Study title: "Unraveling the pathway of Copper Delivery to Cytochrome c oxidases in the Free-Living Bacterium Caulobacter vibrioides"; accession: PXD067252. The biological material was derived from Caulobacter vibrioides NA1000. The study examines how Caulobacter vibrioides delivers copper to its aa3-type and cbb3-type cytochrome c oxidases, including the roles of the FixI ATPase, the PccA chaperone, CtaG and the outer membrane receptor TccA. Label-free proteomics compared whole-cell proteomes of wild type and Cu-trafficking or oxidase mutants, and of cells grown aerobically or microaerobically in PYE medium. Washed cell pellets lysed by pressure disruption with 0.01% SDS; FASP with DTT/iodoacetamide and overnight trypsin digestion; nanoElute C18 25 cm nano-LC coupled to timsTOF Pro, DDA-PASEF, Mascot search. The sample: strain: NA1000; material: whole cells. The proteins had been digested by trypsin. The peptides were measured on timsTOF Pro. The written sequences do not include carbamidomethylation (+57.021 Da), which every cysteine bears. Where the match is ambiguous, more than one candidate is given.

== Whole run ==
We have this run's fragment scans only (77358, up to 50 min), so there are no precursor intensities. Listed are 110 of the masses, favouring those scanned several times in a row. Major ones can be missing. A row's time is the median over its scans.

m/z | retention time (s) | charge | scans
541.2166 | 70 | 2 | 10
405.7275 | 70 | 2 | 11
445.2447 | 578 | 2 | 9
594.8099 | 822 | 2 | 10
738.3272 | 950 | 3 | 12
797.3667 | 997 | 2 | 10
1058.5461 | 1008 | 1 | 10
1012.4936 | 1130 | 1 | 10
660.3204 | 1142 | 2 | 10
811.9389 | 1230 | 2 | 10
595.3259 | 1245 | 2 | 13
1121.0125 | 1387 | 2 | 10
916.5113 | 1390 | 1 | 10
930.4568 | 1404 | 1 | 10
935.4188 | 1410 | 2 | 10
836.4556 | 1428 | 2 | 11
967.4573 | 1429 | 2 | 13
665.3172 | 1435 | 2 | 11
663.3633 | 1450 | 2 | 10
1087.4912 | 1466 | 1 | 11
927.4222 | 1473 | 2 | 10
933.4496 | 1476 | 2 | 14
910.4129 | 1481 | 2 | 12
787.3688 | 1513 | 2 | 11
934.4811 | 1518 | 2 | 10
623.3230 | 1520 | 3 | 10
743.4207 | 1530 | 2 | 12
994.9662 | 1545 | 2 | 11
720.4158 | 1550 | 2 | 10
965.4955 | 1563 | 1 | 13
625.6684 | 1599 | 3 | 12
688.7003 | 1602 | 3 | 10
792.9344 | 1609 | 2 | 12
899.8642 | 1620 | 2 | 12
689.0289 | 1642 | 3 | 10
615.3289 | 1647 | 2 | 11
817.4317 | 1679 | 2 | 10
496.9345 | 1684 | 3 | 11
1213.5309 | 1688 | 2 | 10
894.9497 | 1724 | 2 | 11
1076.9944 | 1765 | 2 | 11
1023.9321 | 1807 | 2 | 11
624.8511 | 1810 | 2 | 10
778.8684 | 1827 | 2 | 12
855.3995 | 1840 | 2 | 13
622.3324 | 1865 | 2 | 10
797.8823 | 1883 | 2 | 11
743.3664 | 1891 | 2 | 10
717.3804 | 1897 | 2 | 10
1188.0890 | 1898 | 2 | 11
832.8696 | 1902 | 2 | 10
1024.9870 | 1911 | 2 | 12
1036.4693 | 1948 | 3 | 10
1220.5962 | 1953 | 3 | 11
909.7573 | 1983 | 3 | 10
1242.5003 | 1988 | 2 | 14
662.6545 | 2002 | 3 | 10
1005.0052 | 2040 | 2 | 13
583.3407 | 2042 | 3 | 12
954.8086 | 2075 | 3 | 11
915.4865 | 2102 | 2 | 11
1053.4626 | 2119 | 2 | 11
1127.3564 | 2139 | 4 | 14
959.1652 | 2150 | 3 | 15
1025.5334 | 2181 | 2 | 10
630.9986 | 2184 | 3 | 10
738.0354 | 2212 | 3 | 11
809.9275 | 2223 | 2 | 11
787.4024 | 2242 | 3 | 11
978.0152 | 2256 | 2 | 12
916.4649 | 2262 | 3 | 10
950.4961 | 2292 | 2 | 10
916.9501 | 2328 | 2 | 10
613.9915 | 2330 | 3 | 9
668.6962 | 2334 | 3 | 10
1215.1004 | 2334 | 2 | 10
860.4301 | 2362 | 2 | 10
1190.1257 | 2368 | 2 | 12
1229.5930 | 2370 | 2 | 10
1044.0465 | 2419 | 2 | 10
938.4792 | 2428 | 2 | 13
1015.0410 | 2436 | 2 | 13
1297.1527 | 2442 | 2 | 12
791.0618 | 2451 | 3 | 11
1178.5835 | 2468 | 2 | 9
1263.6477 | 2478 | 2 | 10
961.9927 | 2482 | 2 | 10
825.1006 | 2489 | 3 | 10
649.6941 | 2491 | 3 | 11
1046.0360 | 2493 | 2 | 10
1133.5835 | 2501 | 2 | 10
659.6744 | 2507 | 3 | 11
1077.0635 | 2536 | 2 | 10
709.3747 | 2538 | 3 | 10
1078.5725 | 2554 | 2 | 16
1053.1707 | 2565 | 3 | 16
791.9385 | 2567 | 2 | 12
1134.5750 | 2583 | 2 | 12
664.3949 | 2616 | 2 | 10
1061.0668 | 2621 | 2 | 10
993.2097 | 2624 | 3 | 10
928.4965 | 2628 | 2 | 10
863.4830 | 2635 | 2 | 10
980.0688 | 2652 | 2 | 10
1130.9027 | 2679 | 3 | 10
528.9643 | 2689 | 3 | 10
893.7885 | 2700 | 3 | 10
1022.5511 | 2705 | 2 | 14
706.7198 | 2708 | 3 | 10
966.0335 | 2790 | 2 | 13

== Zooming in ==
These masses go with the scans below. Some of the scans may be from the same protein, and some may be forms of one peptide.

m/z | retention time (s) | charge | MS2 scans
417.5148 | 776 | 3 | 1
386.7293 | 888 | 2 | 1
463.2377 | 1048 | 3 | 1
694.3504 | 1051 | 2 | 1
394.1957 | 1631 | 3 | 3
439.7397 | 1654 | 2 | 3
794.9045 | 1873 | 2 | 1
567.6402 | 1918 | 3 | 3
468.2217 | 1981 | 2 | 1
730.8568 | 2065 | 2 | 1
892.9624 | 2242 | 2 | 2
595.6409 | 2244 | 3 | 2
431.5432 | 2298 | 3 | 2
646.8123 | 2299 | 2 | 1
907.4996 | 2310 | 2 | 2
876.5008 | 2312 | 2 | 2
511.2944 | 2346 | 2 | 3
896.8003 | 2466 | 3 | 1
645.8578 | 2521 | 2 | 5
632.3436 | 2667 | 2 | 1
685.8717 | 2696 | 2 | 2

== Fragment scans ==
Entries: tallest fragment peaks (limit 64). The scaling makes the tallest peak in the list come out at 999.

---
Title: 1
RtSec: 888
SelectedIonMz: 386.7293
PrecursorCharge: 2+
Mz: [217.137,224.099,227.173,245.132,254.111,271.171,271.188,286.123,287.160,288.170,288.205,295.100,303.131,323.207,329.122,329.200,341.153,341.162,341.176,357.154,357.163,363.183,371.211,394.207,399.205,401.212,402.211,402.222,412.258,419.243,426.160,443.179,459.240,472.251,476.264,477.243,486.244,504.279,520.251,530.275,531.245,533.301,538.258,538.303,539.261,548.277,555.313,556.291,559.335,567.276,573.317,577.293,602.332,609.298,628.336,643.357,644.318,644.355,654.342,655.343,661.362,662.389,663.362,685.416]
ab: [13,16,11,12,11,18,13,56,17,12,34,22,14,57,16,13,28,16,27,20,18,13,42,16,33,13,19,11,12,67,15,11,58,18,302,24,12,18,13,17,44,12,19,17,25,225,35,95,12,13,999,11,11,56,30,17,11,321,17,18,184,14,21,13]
Assigned peaks: y2 +IR (288.205), y3 +M (419.243), y4 +G (476.264), y5 +P (573.317), y5++ (287.160), y6 +A (644.355), y4-NH3 (459.240), y5-NH3 (556.291), internal-MI-CO (217.137), internal-MI (245.132), internal-PGM (286.123), internal-PGMI (399.205)
Sequence: KAPGMIR [very high, 99%]

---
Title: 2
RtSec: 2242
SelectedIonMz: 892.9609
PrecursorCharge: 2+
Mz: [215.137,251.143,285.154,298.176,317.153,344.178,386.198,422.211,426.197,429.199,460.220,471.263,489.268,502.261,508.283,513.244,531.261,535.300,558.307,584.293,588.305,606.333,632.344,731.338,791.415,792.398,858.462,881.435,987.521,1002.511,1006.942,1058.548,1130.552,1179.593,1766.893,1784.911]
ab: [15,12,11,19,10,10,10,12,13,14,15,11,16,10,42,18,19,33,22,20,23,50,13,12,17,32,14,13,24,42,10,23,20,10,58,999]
Assigned peaks: y4 (508.283), y7 +PAD (791.415), y11 (1179.593), b4 (422.211), b5 +L (535.300), b6 +A (606.333), b9 +GSM (881.435), p (1784.911)
Sequence: HLGNLAGSMLPADVYAR [high, 90%]

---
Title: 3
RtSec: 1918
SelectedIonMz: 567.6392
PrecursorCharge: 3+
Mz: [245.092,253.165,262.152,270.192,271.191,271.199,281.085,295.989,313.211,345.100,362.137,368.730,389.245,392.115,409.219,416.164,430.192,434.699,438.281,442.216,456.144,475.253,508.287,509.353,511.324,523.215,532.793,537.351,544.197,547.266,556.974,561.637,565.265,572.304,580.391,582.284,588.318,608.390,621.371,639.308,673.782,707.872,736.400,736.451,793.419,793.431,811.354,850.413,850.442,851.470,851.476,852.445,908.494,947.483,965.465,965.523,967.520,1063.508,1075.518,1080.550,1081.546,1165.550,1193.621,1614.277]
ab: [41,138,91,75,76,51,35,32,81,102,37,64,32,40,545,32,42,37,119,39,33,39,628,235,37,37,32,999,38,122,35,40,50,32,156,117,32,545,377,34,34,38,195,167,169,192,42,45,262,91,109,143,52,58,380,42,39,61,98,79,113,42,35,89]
Assigned peaks: y2 +SR (262.152), y3 +F (409.219), y4 +V (508.287), y5 +I (621.371), y6 +D (736.400), y7 +G (793.419), y8 +G (850.442), y9 +D (965.465), y10++ +Q (547.266), b2 +IR (270.192), b4 +PA (438.281), b5 +V (537.351), b6 +A (608.390), b7 +Q (736.451), b7++ (368.730), b8 +D (851.476), b9 +G (908.494), b10 +G (965.523), b11 +D (1080.550), b12 +I (1193.621), y10-H2O (1075.518), b2-NH3 (253.165), b11-NH3 (1063.508), b12-H2O++ (588.318), a5 (509.353), a6 (580.391), p-H2O+++ (561.637), internal-DIVF (475.253), internal-PAVAQD (582.284)
Sequence: IRPAVAQDGGDIVFSR [very high, 99%]

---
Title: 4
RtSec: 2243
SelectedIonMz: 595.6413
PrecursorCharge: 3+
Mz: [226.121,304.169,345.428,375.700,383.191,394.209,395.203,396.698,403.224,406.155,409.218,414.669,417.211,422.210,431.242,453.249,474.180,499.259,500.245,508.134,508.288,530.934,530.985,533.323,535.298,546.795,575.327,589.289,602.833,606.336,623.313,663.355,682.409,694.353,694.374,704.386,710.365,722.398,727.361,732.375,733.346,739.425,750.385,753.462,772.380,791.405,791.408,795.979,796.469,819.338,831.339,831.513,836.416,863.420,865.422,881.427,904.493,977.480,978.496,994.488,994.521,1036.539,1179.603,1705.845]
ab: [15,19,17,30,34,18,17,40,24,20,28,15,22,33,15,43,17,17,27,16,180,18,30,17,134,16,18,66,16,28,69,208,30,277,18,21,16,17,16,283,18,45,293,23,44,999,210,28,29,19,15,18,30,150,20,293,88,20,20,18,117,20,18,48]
Same neutral mass as scan 2, in a different charge state and at about the same time. Recurring here: that scan's b4, b5, b6, b9, y4, y7 and y11.
Assigned peaks: y3 +YAR (409.218), y4 +V (508.288), y5 +D (623.313), y6 +A (694.353), y7 +P (791.405), y8 +L (904.493), y11 +GSM (1179.603), b4 (422.210), b5 +L (535.298), b6 +A (606.336), b7 +G (663.355), b8 +S (750.385), b8++ (375.700), b9 +M (881.427), b10 +L (994.521), b8-H2O (732.375), b9-H2O (863.420), b10-NH3 (977.480), a8 (722.398), internal-PADV (383.191)
Sequence: HLGNLAGSMLPADVYAR [very high, 99%]

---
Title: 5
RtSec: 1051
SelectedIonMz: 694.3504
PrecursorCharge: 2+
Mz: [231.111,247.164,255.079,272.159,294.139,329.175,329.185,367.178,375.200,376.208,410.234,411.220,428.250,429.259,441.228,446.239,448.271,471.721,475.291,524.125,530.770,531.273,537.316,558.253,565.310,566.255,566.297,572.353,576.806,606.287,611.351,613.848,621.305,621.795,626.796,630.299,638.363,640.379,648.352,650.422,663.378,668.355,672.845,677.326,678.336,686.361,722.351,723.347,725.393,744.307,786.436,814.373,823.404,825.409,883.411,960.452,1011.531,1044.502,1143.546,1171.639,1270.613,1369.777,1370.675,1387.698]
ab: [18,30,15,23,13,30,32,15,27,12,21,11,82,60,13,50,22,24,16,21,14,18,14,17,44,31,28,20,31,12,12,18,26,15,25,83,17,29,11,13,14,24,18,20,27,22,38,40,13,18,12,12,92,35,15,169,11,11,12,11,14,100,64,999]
Assigned peaks: y3 +EAR (375.200), y4 +A (446.239), y6 +FE (722.351), y7 +T (823.404), y8 +H (960.452), y11++ +AEV (630.299), b3 +KAE (329.185), b4 +V (428.250), b5 +H (565.310), y5-NH3 (558.253), y8-H2O++ (471.721), y11-H2O++ (621.305), y11-NH3++ (621.795), b4-H2O (410.234), b4-NH3 (411.220), b6-H2O (648.352), a5 (537.316), p (1387.698)
Sequence: KAEVHTFEAEAR [very high, 99%]

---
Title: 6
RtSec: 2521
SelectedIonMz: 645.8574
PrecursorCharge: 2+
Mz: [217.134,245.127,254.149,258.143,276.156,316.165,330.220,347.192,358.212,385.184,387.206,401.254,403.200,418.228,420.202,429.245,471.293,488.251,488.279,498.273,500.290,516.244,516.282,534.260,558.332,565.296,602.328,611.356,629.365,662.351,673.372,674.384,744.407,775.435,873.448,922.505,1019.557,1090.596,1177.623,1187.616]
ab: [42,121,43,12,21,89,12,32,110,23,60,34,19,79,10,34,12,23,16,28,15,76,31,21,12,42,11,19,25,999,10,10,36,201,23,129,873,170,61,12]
Assigned peaks: y2 +EK (276.156), y3 +A (347.192), y4 +A (418.228), y5 +F (565.296), y6 +P (662.351), y7 +I (775.435), y8 +F (922.505), y9 +P (1019.557), y10 +A (1090.596), y11 +S (1177.623), b5 (516.282), b6 +I (629.365), y2-H2O (258.143), b3-H2O (254.149), b5-H2O (498.273), b6-H2O (611.356), internal-PF-CO (217.134), internal-PF (245.127), internal-APF (316.165), internal-PFI (358.212), internal-PFAA (387.206), internal-SAPF (403.200), internal-PFAAE (516.244), internal-PFIPFA (673.372)
Sequence: ISAPFIPFAAEK [very high, 99%]

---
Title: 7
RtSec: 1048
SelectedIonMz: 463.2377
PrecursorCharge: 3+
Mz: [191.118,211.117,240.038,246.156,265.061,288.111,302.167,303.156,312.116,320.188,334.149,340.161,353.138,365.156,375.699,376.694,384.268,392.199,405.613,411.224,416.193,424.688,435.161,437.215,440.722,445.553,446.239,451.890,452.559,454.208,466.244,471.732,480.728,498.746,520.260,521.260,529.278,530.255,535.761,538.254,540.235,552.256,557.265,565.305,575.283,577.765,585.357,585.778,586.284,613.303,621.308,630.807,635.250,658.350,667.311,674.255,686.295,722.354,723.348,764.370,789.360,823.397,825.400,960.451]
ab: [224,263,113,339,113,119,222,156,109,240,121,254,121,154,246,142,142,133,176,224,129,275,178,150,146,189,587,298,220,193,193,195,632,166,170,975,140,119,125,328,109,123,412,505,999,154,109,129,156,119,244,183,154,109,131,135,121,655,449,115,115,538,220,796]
The same neutral mass as scan 5, in a different charge state and at about the same time. Shared peaks include that scan's b5, y4, y6, y7 and y8.
Assigned peaks: y2 +AR (246.156), y4 +AE (446.239), y5 +E (575.283), y6 +F (722.354), y7 +T (823.397), y8 +H (960.451), y8++ (480.728), y9++ +V (530.255), b5 (565.305), b8++ +TFE (471.732), y5-H2O (557.265), y9-H2O++ (521.260), y10-H2O++ (585.778), y10-NH3++ (586.284), y11-H2O++ (621.308), b4-NH3 (411.224), b9-NH3++ (498.746), internal-AEVH (437.215)
Sequence: KAEVHTFEAEAR [very high, 99%]

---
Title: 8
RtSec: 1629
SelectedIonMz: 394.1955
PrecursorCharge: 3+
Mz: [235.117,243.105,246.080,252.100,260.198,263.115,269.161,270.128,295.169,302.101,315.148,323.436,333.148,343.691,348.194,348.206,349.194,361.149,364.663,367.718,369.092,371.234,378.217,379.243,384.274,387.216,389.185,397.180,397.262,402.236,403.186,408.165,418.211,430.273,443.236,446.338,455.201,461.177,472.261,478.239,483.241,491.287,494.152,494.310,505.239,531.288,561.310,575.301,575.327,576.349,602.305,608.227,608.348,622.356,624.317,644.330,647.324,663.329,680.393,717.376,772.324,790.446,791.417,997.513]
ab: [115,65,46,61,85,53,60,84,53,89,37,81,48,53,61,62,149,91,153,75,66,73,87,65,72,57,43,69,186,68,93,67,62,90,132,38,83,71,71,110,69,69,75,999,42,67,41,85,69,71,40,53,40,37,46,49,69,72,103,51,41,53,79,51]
Assigned peaks: y2 +LK (260.198), y3 +H (397.262), y4 +P (494.310), y5 +W (680.393), b3 +GED (302.101), y6-NH3 (791.417), internal-PHL (348.206), internal-AQWP (483.241)
Sequence: GEDAQWPHLK [very high, 99%]

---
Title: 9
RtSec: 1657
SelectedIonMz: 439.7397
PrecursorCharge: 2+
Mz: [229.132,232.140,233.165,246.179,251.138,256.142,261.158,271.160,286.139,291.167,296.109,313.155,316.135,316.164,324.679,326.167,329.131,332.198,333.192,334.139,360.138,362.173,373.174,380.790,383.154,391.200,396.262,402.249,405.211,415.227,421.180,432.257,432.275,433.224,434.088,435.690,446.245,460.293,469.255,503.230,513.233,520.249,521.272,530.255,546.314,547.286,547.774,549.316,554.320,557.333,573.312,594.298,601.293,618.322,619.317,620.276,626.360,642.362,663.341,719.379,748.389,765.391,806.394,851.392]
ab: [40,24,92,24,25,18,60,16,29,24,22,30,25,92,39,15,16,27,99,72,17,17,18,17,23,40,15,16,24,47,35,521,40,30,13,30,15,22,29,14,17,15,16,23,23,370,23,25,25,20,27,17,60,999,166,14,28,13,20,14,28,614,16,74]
Assigned peaks: y3 +SAR (333.192), y4 +V (432.257), y5 +D (547.286), y6 +A (618.322), y7 +F (765.391), b2 +LF (261.158), b3 +A (332.198), y2-NH3 (229.132), y3-NH3 (316.164), y4-NH3 (415.227), y5-NH3 (530.255), y6-NH3 (601.293), a2 (233.165), internal-ADV (286.139), internal-FAD (334.139), internal-ADVS (373.174)
Sequence: LFADVSAR [very high, 99%]

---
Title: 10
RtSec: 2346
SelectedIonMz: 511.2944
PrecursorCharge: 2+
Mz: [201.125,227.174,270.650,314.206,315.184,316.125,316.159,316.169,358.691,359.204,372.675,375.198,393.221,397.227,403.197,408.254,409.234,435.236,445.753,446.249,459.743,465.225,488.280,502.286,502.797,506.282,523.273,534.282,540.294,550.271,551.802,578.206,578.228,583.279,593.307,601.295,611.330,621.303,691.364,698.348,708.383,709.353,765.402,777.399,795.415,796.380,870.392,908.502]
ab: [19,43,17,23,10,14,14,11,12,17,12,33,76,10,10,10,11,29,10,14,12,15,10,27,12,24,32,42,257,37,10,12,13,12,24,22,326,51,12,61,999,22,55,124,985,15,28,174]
Assigned peaks: y3 +FAR (393.221), y4 +F (540.294), y4++ (270.650), y5 +A (611.330), y6 +P (708.383), y7 +S (795.415), y8 +L (908.502), b2 +IL (227.174), b3 +S (314.206), y4-NH3 (523.273), y6-NH3 (691.364), y7-H2O (777.399), y8-H2O++ (445.753), p-H2O++ (502.286), internal-LS (201.125), internal-SPAF (403.197)
Sequence: ILSPAFFAR [very high, 99%]

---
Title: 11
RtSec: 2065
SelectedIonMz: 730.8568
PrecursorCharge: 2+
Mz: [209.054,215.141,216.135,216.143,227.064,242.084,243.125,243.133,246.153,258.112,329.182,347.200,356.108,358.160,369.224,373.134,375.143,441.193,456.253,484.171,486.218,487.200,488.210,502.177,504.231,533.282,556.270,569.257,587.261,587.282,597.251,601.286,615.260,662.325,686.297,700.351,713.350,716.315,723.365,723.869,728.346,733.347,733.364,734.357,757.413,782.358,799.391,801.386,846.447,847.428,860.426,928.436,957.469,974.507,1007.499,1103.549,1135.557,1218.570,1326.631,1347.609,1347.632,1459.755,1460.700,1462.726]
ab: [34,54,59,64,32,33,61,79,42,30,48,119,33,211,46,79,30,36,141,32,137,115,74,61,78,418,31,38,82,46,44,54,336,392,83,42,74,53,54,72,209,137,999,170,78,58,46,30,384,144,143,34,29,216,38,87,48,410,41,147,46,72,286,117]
Assigned peaks: y2 +AR (246.153), y3 +T (347.200), y4 +W (533.282), y5 +E (662.325), y6 +A (733.364), y7 +I (846.447), y8 +Q (974.507), y9 +E (1103.549), y10 +D (1218.570), y11 +E (1347.609), b2 +IE (243.133), b3 +D (358.160), b4 +E (487.200), b5 +Q (615.260), b6 +I (728.346), b7 +A (799.391), b8 +E (928.436), y8-NH3 (957.469), y10-NH3++ (601.286), b5-H2O (597.251), b7-NH3 (782.358), a2 (215.141), a6 (700.351), p (1460.700), internal-DEQ (373.134), internal-DEQI (486.218), internal-AEWT (488.210), internal-EDEQ (502.177)
Sequence: IEDEQIAEWTAR [very high, 99%]

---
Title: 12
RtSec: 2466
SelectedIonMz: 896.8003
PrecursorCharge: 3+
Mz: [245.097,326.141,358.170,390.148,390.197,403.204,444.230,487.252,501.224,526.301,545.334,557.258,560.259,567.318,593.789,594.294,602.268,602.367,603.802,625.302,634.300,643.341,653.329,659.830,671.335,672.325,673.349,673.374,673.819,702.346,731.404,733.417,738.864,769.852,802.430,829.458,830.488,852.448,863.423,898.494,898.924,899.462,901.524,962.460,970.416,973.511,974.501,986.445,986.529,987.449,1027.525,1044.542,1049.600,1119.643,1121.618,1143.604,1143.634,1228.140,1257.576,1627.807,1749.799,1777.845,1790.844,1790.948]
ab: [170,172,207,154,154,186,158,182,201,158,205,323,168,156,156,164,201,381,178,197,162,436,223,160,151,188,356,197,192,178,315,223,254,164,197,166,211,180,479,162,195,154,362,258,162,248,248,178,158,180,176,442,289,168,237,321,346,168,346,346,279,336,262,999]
Assigned peaks: y5 (545.334), y6 +G (602.367), y7 +E (731.404), y8 +A (802.430), y10 +NG (973.511), y10++ (487.252), y11 +A (1044.542), y12 +V (1143.604), y14++ +AA (643.341), y11-NH3 (1027.525), b17-NH3 (1627.807)
Sequence: IEVFANTGSVADAQAAVANGAEGSGLLR [high, 90%]

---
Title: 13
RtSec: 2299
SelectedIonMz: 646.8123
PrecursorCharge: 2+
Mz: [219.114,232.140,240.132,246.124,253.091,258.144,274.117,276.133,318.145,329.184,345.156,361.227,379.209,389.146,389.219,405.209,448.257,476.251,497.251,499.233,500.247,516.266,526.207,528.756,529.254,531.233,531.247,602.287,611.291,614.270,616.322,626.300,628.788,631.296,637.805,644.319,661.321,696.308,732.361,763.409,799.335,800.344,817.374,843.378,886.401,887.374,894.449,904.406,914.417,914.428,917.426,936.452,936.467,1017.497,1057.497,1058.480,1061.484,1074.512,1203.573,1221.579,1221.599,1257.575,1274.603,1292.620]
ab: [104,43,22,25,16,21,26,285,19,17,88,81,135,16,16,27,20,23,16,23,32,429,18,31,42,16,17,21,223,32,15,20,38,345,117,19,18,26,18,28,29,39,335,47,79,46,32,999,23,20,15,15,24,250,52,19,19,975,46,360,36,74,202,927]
Assigned peaks: y2 +GR (232.140), y3 +F (379.209), y4 +H (516.266), y5 +D (631.296), y6 +W (817.374), y7 +S (904.406), y8 +L (1017.497), y9 +G (1074.512), y10 +F (1221.579), y10++ (611.291), b2 +AF (219.114), b3 +G (276.133), b4 +L (389.219), b5 +S (476.251), b8 +WDH (914.417), b9 +F (1061.484), b9++ (531.247), y5-NH3 (614.270), y6-NH3 (800.344), y7-H2O (886.401), y7-NH3 (887.374), y8-H2O++ (500.247), y9-H2O++ (528.756), y10-H2O (1203.573), y10-H2O++ (602.287), b6-H2O (644.319), a5 (448.257), p-H2O++ (637.805), p (1292.620), internal-GLS-H2O (240.132), internal-SW-CO (246.124), internal-DH (253.091), internal-GLS (258.144), internal-SW (274.117), internal-SWD (389.146), internal-SWDH (526.207)
Sequence: AFGLSWDHFGR [very high, 99%]

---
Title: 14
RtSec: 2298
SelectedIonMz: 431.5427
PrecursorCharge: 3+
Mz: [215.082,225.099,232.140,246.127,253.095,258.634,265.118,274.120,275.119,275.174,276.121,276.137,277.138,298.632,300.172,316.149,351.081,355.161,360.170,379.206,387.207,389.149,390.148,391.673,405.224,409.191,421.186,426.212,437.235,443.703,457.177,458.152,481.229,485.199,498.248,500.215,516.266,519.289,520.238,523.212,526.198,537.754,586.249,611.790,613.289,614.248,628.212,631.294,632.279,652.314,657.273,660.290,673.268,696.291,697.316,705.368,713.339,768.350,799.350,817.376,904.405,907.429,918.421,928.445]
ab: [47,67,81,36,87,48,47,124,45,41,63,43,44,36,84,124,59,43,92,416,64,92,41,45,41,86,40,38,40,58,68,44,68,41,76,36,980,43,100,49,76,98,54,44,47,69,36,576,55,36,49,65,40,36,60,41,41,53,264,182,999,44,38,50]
Same neutral mass as scan 13, at another charge and at about the same time. Recurring here: scan 13's b3, y2, y3, y4, y5, y6 and y7.
Assigned peaks: y2 +GR (232.140), y3 +F (379.206), y4 +H (516.266), y4++ (258.634), y5 +D (631.294), y5++ (316.149), y6 +W (817.376), y6++ (409.191), y7 +S (904.405), y9++ +GL (537.754), b3 +AFG (276.137), y5-H2O (613.289), y6-H2O (799.350), y7-H2O++ (443.703), internal-DH-CO (225.099), internal-DH (253.095), internal-SW (274.120)
Sequence: AFGLSWDHFGR [very high, 99%]

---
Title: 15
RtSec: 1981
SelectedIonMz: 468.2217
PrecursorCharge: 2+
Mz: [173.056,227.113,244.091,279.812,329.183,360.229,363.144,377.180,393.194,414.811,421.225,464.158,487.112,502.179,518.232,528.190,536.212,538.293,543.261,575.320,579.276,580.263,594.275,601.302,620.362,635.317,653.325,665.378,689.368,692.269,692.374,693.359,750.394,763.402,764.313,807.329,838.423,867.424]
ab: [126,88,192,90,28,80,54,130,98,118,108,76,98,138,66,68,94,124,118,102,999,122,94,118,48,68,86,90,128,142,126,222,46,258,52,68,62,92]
Assigned peaks: y3 +MSR (393.194), y4 +W (579.276), y5 +L (692.374), y6 +A (763.402), b2 +DG (173.056), b3 +A (244.091), b5 +LW (543.261)
Sequence: DGALWMSR [very high, 98%]

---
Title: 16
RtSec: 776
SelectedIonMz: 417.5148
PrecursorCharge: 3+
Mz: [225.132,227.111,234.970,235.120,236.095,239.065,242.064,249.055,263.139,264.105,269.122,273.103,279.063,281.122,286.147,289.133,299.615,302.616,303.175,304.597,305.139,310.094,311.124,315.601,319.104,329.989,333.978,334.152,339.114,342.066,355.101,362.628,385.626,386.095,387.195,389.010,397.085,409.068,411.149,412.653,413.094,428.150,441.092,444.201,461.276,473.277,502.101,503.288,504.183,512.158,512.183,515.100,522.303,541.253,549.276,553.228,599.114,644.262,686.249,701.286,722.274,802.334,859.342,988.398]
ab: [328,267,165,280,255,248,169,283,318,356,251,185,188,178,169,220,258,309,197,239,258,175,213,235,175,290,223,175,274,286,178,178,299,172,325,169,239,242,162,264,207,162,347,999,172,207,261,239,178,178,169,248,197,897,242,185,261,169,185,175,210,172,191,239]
Assigned peaks: y3 +HCK (444.201), y4 +P (541.253), y5 +C (701.286), y6 +T (802.334), y7 +G (859.342), y8 +E (988.398), b2 +YV (263.139), y2-H2O (289.133)
Sequence: YVEGTCPHCK [very high, 99%]

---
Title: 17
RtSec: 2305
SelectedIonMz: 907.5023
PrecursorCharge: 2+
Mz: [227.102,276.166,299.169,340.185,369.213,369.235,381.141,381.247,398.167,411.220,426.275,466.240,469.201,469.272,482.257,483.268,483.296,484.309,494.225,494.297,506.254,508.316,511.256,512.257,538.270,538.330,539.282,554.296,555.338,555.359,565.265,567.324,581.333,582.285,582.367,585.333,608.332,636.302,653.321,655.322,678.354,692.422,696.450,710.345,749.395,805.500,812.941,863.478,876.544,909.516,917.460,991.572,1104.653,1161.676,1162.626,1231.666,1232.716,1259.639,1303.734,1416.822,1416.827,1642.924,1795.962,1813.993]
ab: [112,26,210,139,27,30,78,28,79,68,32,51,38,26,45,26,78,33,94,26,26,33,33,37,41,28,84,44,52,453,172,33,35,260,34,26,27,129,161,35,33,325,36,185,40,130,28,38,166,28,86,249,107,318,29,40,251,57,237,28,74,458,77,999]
Assigned peaks: y5 (555.359), y6 +H (692.422), y7 +L (805.500), y8 +A (876.544), y9 +D (991.572), y10 +I (1104.653), y11 +G (1161.676), y11++ (581.333), y12 +A (1232.716), y13 +A (1303.734), y14 +L (1416.827), y16 +PE (1642.924), b4 (398.167), b5 +L (511.256), b6 +A (582.285), b7 +A (653.321), b8 +G (710.345), b13 (1259.639), y5-NH3 (538.330), b4-NH3 (381.141), b5-NH3 (494.225), b6-NH3 (565.265), b7-NH3 (636.302), a6 (554.296), p (1813.993), internal-PE (227.102), internal-PEL (340.185), internal-PAVL (381.247), internal-PELA (411.220), internal-PELAA (482.257), internal-PELAAG (539.282)
Sequence: GNPELAAGIDALHPAVLR [very high, 99%]

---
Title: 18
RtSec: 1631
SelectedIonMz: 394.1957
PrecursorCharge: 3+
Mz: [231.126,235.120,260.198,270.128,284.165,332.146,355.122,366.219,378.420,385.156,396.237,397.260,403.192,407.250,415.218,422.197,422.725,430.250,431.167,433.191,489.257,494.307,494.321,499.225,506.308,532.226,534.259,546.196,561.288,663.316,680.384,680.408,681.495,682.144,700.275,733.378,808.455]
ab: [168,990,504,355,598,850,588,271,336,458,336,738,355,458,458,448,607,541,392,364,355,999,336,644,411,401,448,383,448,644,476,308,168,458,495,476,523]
Same precursor as scan 8 and at about the same time. Recurring here: that scan's y2, y3, y4 and y5.
Assigned peaks: y2 +LK (260.198), y3 +H (397.260), y4 +P (494.307), y5 +W (680.384), y6 +Q (808.455), b4-H2O (355.122)
Sequence: GEDAQWPHLK [very high, 99%]

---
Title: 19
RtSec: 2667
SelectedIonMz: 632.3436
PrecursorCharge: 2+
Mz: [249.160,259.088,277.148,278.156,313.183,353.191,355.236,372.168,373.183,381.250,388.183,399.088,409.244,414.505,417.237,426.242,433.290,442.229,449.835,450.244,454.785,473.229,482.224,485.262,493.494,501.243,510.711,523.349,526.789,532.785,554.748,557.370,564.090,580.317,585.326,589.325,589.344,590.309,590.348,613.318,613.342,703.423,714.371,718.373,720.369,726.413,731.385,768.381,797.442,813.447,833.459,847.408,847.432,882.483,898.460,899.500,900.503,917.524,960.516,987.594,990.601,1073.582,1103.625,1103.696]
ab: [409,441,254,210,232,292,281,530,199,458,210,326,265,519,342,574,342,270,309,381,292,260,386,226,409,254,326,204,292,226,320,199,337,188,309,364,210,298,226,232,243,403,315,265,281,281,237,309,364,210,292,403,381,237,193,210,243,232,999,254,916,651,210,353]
Assigned peaks: b5 (589.344), b8 +IEE (960.516), b9 +I (1073.582), b7-H2O (813.447), a2 (249.160)
Sequence: LYALQIEEITA [high, 90%]

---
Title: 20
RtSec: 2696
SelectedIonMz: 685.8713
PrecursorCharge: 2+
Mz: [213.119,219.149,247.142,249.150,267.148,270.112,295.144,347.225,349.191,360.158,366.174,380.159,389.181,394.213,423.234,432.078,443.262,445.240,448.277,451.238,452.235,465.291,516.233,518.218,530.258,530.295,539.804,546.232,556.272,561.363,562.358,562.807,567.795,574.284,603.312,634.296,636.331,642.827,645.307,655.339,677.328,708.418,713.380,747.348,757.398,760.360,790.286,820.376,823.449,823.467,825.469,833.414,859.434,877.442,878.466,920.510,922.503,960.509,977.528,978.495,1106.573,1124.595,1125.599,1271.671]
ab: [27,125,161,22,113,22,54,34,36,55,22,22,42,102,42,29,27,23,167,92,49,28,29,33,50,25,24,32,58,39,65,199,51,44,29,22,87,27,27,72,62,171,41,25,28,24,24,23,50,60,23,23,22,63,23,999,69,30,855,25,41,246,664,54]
Assigned peaks: y3 +VTK (347.225), y4 +T (448.277), y5 +L (561.363), y6 +F (708.418), y7 +D (823.449), y8 +P (920.510), y9 +G (977.528), y10 +F (1124.595), y10++ (562.807), y11 +F (1271.671), y11++ (636.331), b2 +VF (247.142), b3 +F (394.213), b4 +G (451.238), y9-NH3 (960.509), y10-H2O (1106.573), b6-H2O (645.307), a2 (219.149), internal-FF-CO (267.148), internal-FF (295.144), internal-PDFLT (574.284)
Sequence: VFFGPDFLTVTK [very high, 99%]

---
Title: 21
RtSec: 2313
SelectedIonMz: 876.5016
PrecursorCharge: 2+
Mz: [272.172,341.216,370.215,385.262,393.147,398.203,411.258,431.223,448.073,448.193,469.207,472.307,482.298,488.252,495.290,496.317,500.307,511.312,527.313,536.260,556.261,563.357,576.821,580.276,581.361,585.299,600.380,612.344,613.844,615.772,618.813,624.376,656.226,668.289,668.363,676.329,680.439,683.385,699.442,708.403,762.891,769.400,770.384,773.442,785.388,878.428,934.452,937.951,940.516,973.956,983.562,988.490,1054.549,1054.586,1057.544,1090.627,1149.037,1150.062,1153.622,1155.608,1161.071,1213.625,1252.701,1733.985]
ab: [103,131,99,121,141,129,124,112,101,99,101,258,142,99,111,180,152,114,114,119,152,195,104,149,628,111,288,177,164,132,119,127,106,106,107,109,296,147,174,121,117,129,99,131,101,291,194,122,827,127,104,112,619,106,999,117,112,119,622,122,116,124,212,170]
Assigned peaks: y9 (940.516), y10 +N (1054.549), y11 +V (1153.622), y12 +V (1252.701), b5 (500.307), y13-H2O++ (668.363), b5-H2O (482.298), b6-H2O (581.361), b7-H2O (680.439), internal-VNPS (398.203)
Sequence: ALTLTVVNPSQSSPLPK [high, 90%]

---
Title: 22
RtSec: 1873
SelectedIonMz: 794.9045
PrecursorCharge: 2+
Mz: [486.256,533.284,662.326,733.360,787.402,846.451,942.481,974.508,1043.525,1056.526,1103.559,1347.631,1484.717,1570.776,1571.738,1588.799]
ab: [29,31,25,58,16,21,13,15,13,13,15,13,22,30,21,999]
Compared with scan 11, this peptide measures about 128.10 Da heavier. Shared peaks include that scan's y4, y5, y6, y7, y8, y9 and y11. Shifted by that mass: that scan's b3 to 486.256 (b4 here), b8 to 1056.526 (b9 here).
Assigned peaks: y4 (533.284), y5 +E (662.326), y6 +A (733.360), y7 +I (846.451), y8 +Q (974.508), y9 +E (1103.559), y11 +ED (1347.631), b4 (486.256), b9 (1056.526), p (1588.799)
Sequence: KIEDEQIAEWTAR [very high, 99%]

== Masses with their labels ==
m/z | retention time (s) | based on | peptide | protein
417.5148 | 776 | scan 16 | YVEGTCPHCK | metG
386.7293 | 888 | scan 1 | KAPGMIR | murJ
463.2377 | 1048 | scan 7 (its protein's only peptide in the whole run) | KAEVHTFEAEAR | DUF2188 domain-containing protein (A0A0H3CCM5) (rests on one peptide)
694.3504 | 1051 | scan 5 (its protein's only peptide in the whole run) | KAEVHTFEAEAR | DUF2188 domain-containing protein (A0A0H3CCM5) (rests on one peptide)
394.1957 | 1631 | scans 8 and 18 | GEDAQWPHLK | Mitochondrial-type Fe-S cluster assembly protein NFU (A0A0H3C5V1)
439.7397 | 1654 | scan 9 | LFADVSAR | metG
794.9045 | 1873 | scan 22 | KIEDEQIAEWTAR | metG
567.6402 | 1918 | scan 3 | IRPAVAQDGGDIVFSR | Mitochondrial-type Fe-S cluster assembly protein NFU (A0A0H3C5V1)
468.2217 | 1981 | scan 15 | DGALWMSR | 3-oxoacyl-ACP synthase (A0A0H3C839)
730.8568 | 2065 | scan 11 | IEDEQIAEWTAR | metG
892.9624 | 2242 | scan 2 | HLGNLAGSMLPADVYAR | metG
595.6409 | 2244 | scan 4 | HLGNLAGSMLPADVYAR | metG
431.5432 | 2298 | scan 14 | AFGLSWDHFGR | metG
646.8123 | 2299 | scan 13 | AFGLSWDHFGR | metG
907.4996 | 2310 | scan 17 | GNPELAAGIDALHPAVLR | phosphoenolpyruvate--protein phosphotransferase (A0A0H3C647)
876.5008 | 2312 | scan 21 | ALTLTVVNPSQSSPLPK | Uncharacterized protein (A0A0H3C660)
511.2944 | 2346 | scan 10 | ILSPAFFAR | murJ
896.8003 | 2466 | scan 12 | IEVFANTGSVADAQAAVANGAEGSGLLR | phosphoenolpyruvate--protein phosphotransferase (A0A0H3C647)
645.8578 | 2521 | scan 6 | ISAPFIPFAAEK | metG
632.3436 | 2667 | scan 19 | LYALQIEEITA | 3-oxoacyl-ACP synthase (A0A0H3C839)
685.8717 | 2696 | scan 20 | VFFGPDFLTVTK | Mitochondrial-type Fe-S cluster assembly protein NFU (A0A0H3C5V1)

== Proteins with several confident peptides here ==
- Scans 1 and 10: 2 peptides of Probable lipid II flippase MurJ (murJ, Q9AC04). These scans cover residues 27-33 and 397-405 of its 550 residues.
- Scans 2, 4, 6, 9, 11, 13, 14, 16 and 22: 7 peptides of Methionine--tRNA ligase (metG, B8H5U4). These scans cover residues 18-34, 84-94, 138-147, 430-437, 501-512 and 552-564 of its 569 residues.
- Scans 3, 8, 18 and 20: 3 peptides of Mitochondrial-type Fe-S cluster assembly protein NFU (CCNA_00060, A0A0H3C5V1). These scans cover residues 54-75 and 127-142 of its 190 residues.
- Scans 12 and 17: 2 peptides of phosphoenolpyruvate--protein phosphotransferase (CCNA_00571, A0A0H3C647). These scans cover residues 574-601 and 766-783 of its 878 residues.
- Scans 15 and 19: 2 peptides of 3-oxoacyl-ACP synthase (CCNA_00907, A0A0H3C839). These scans cover residues 76-83 and 232-242 of its 242 residues.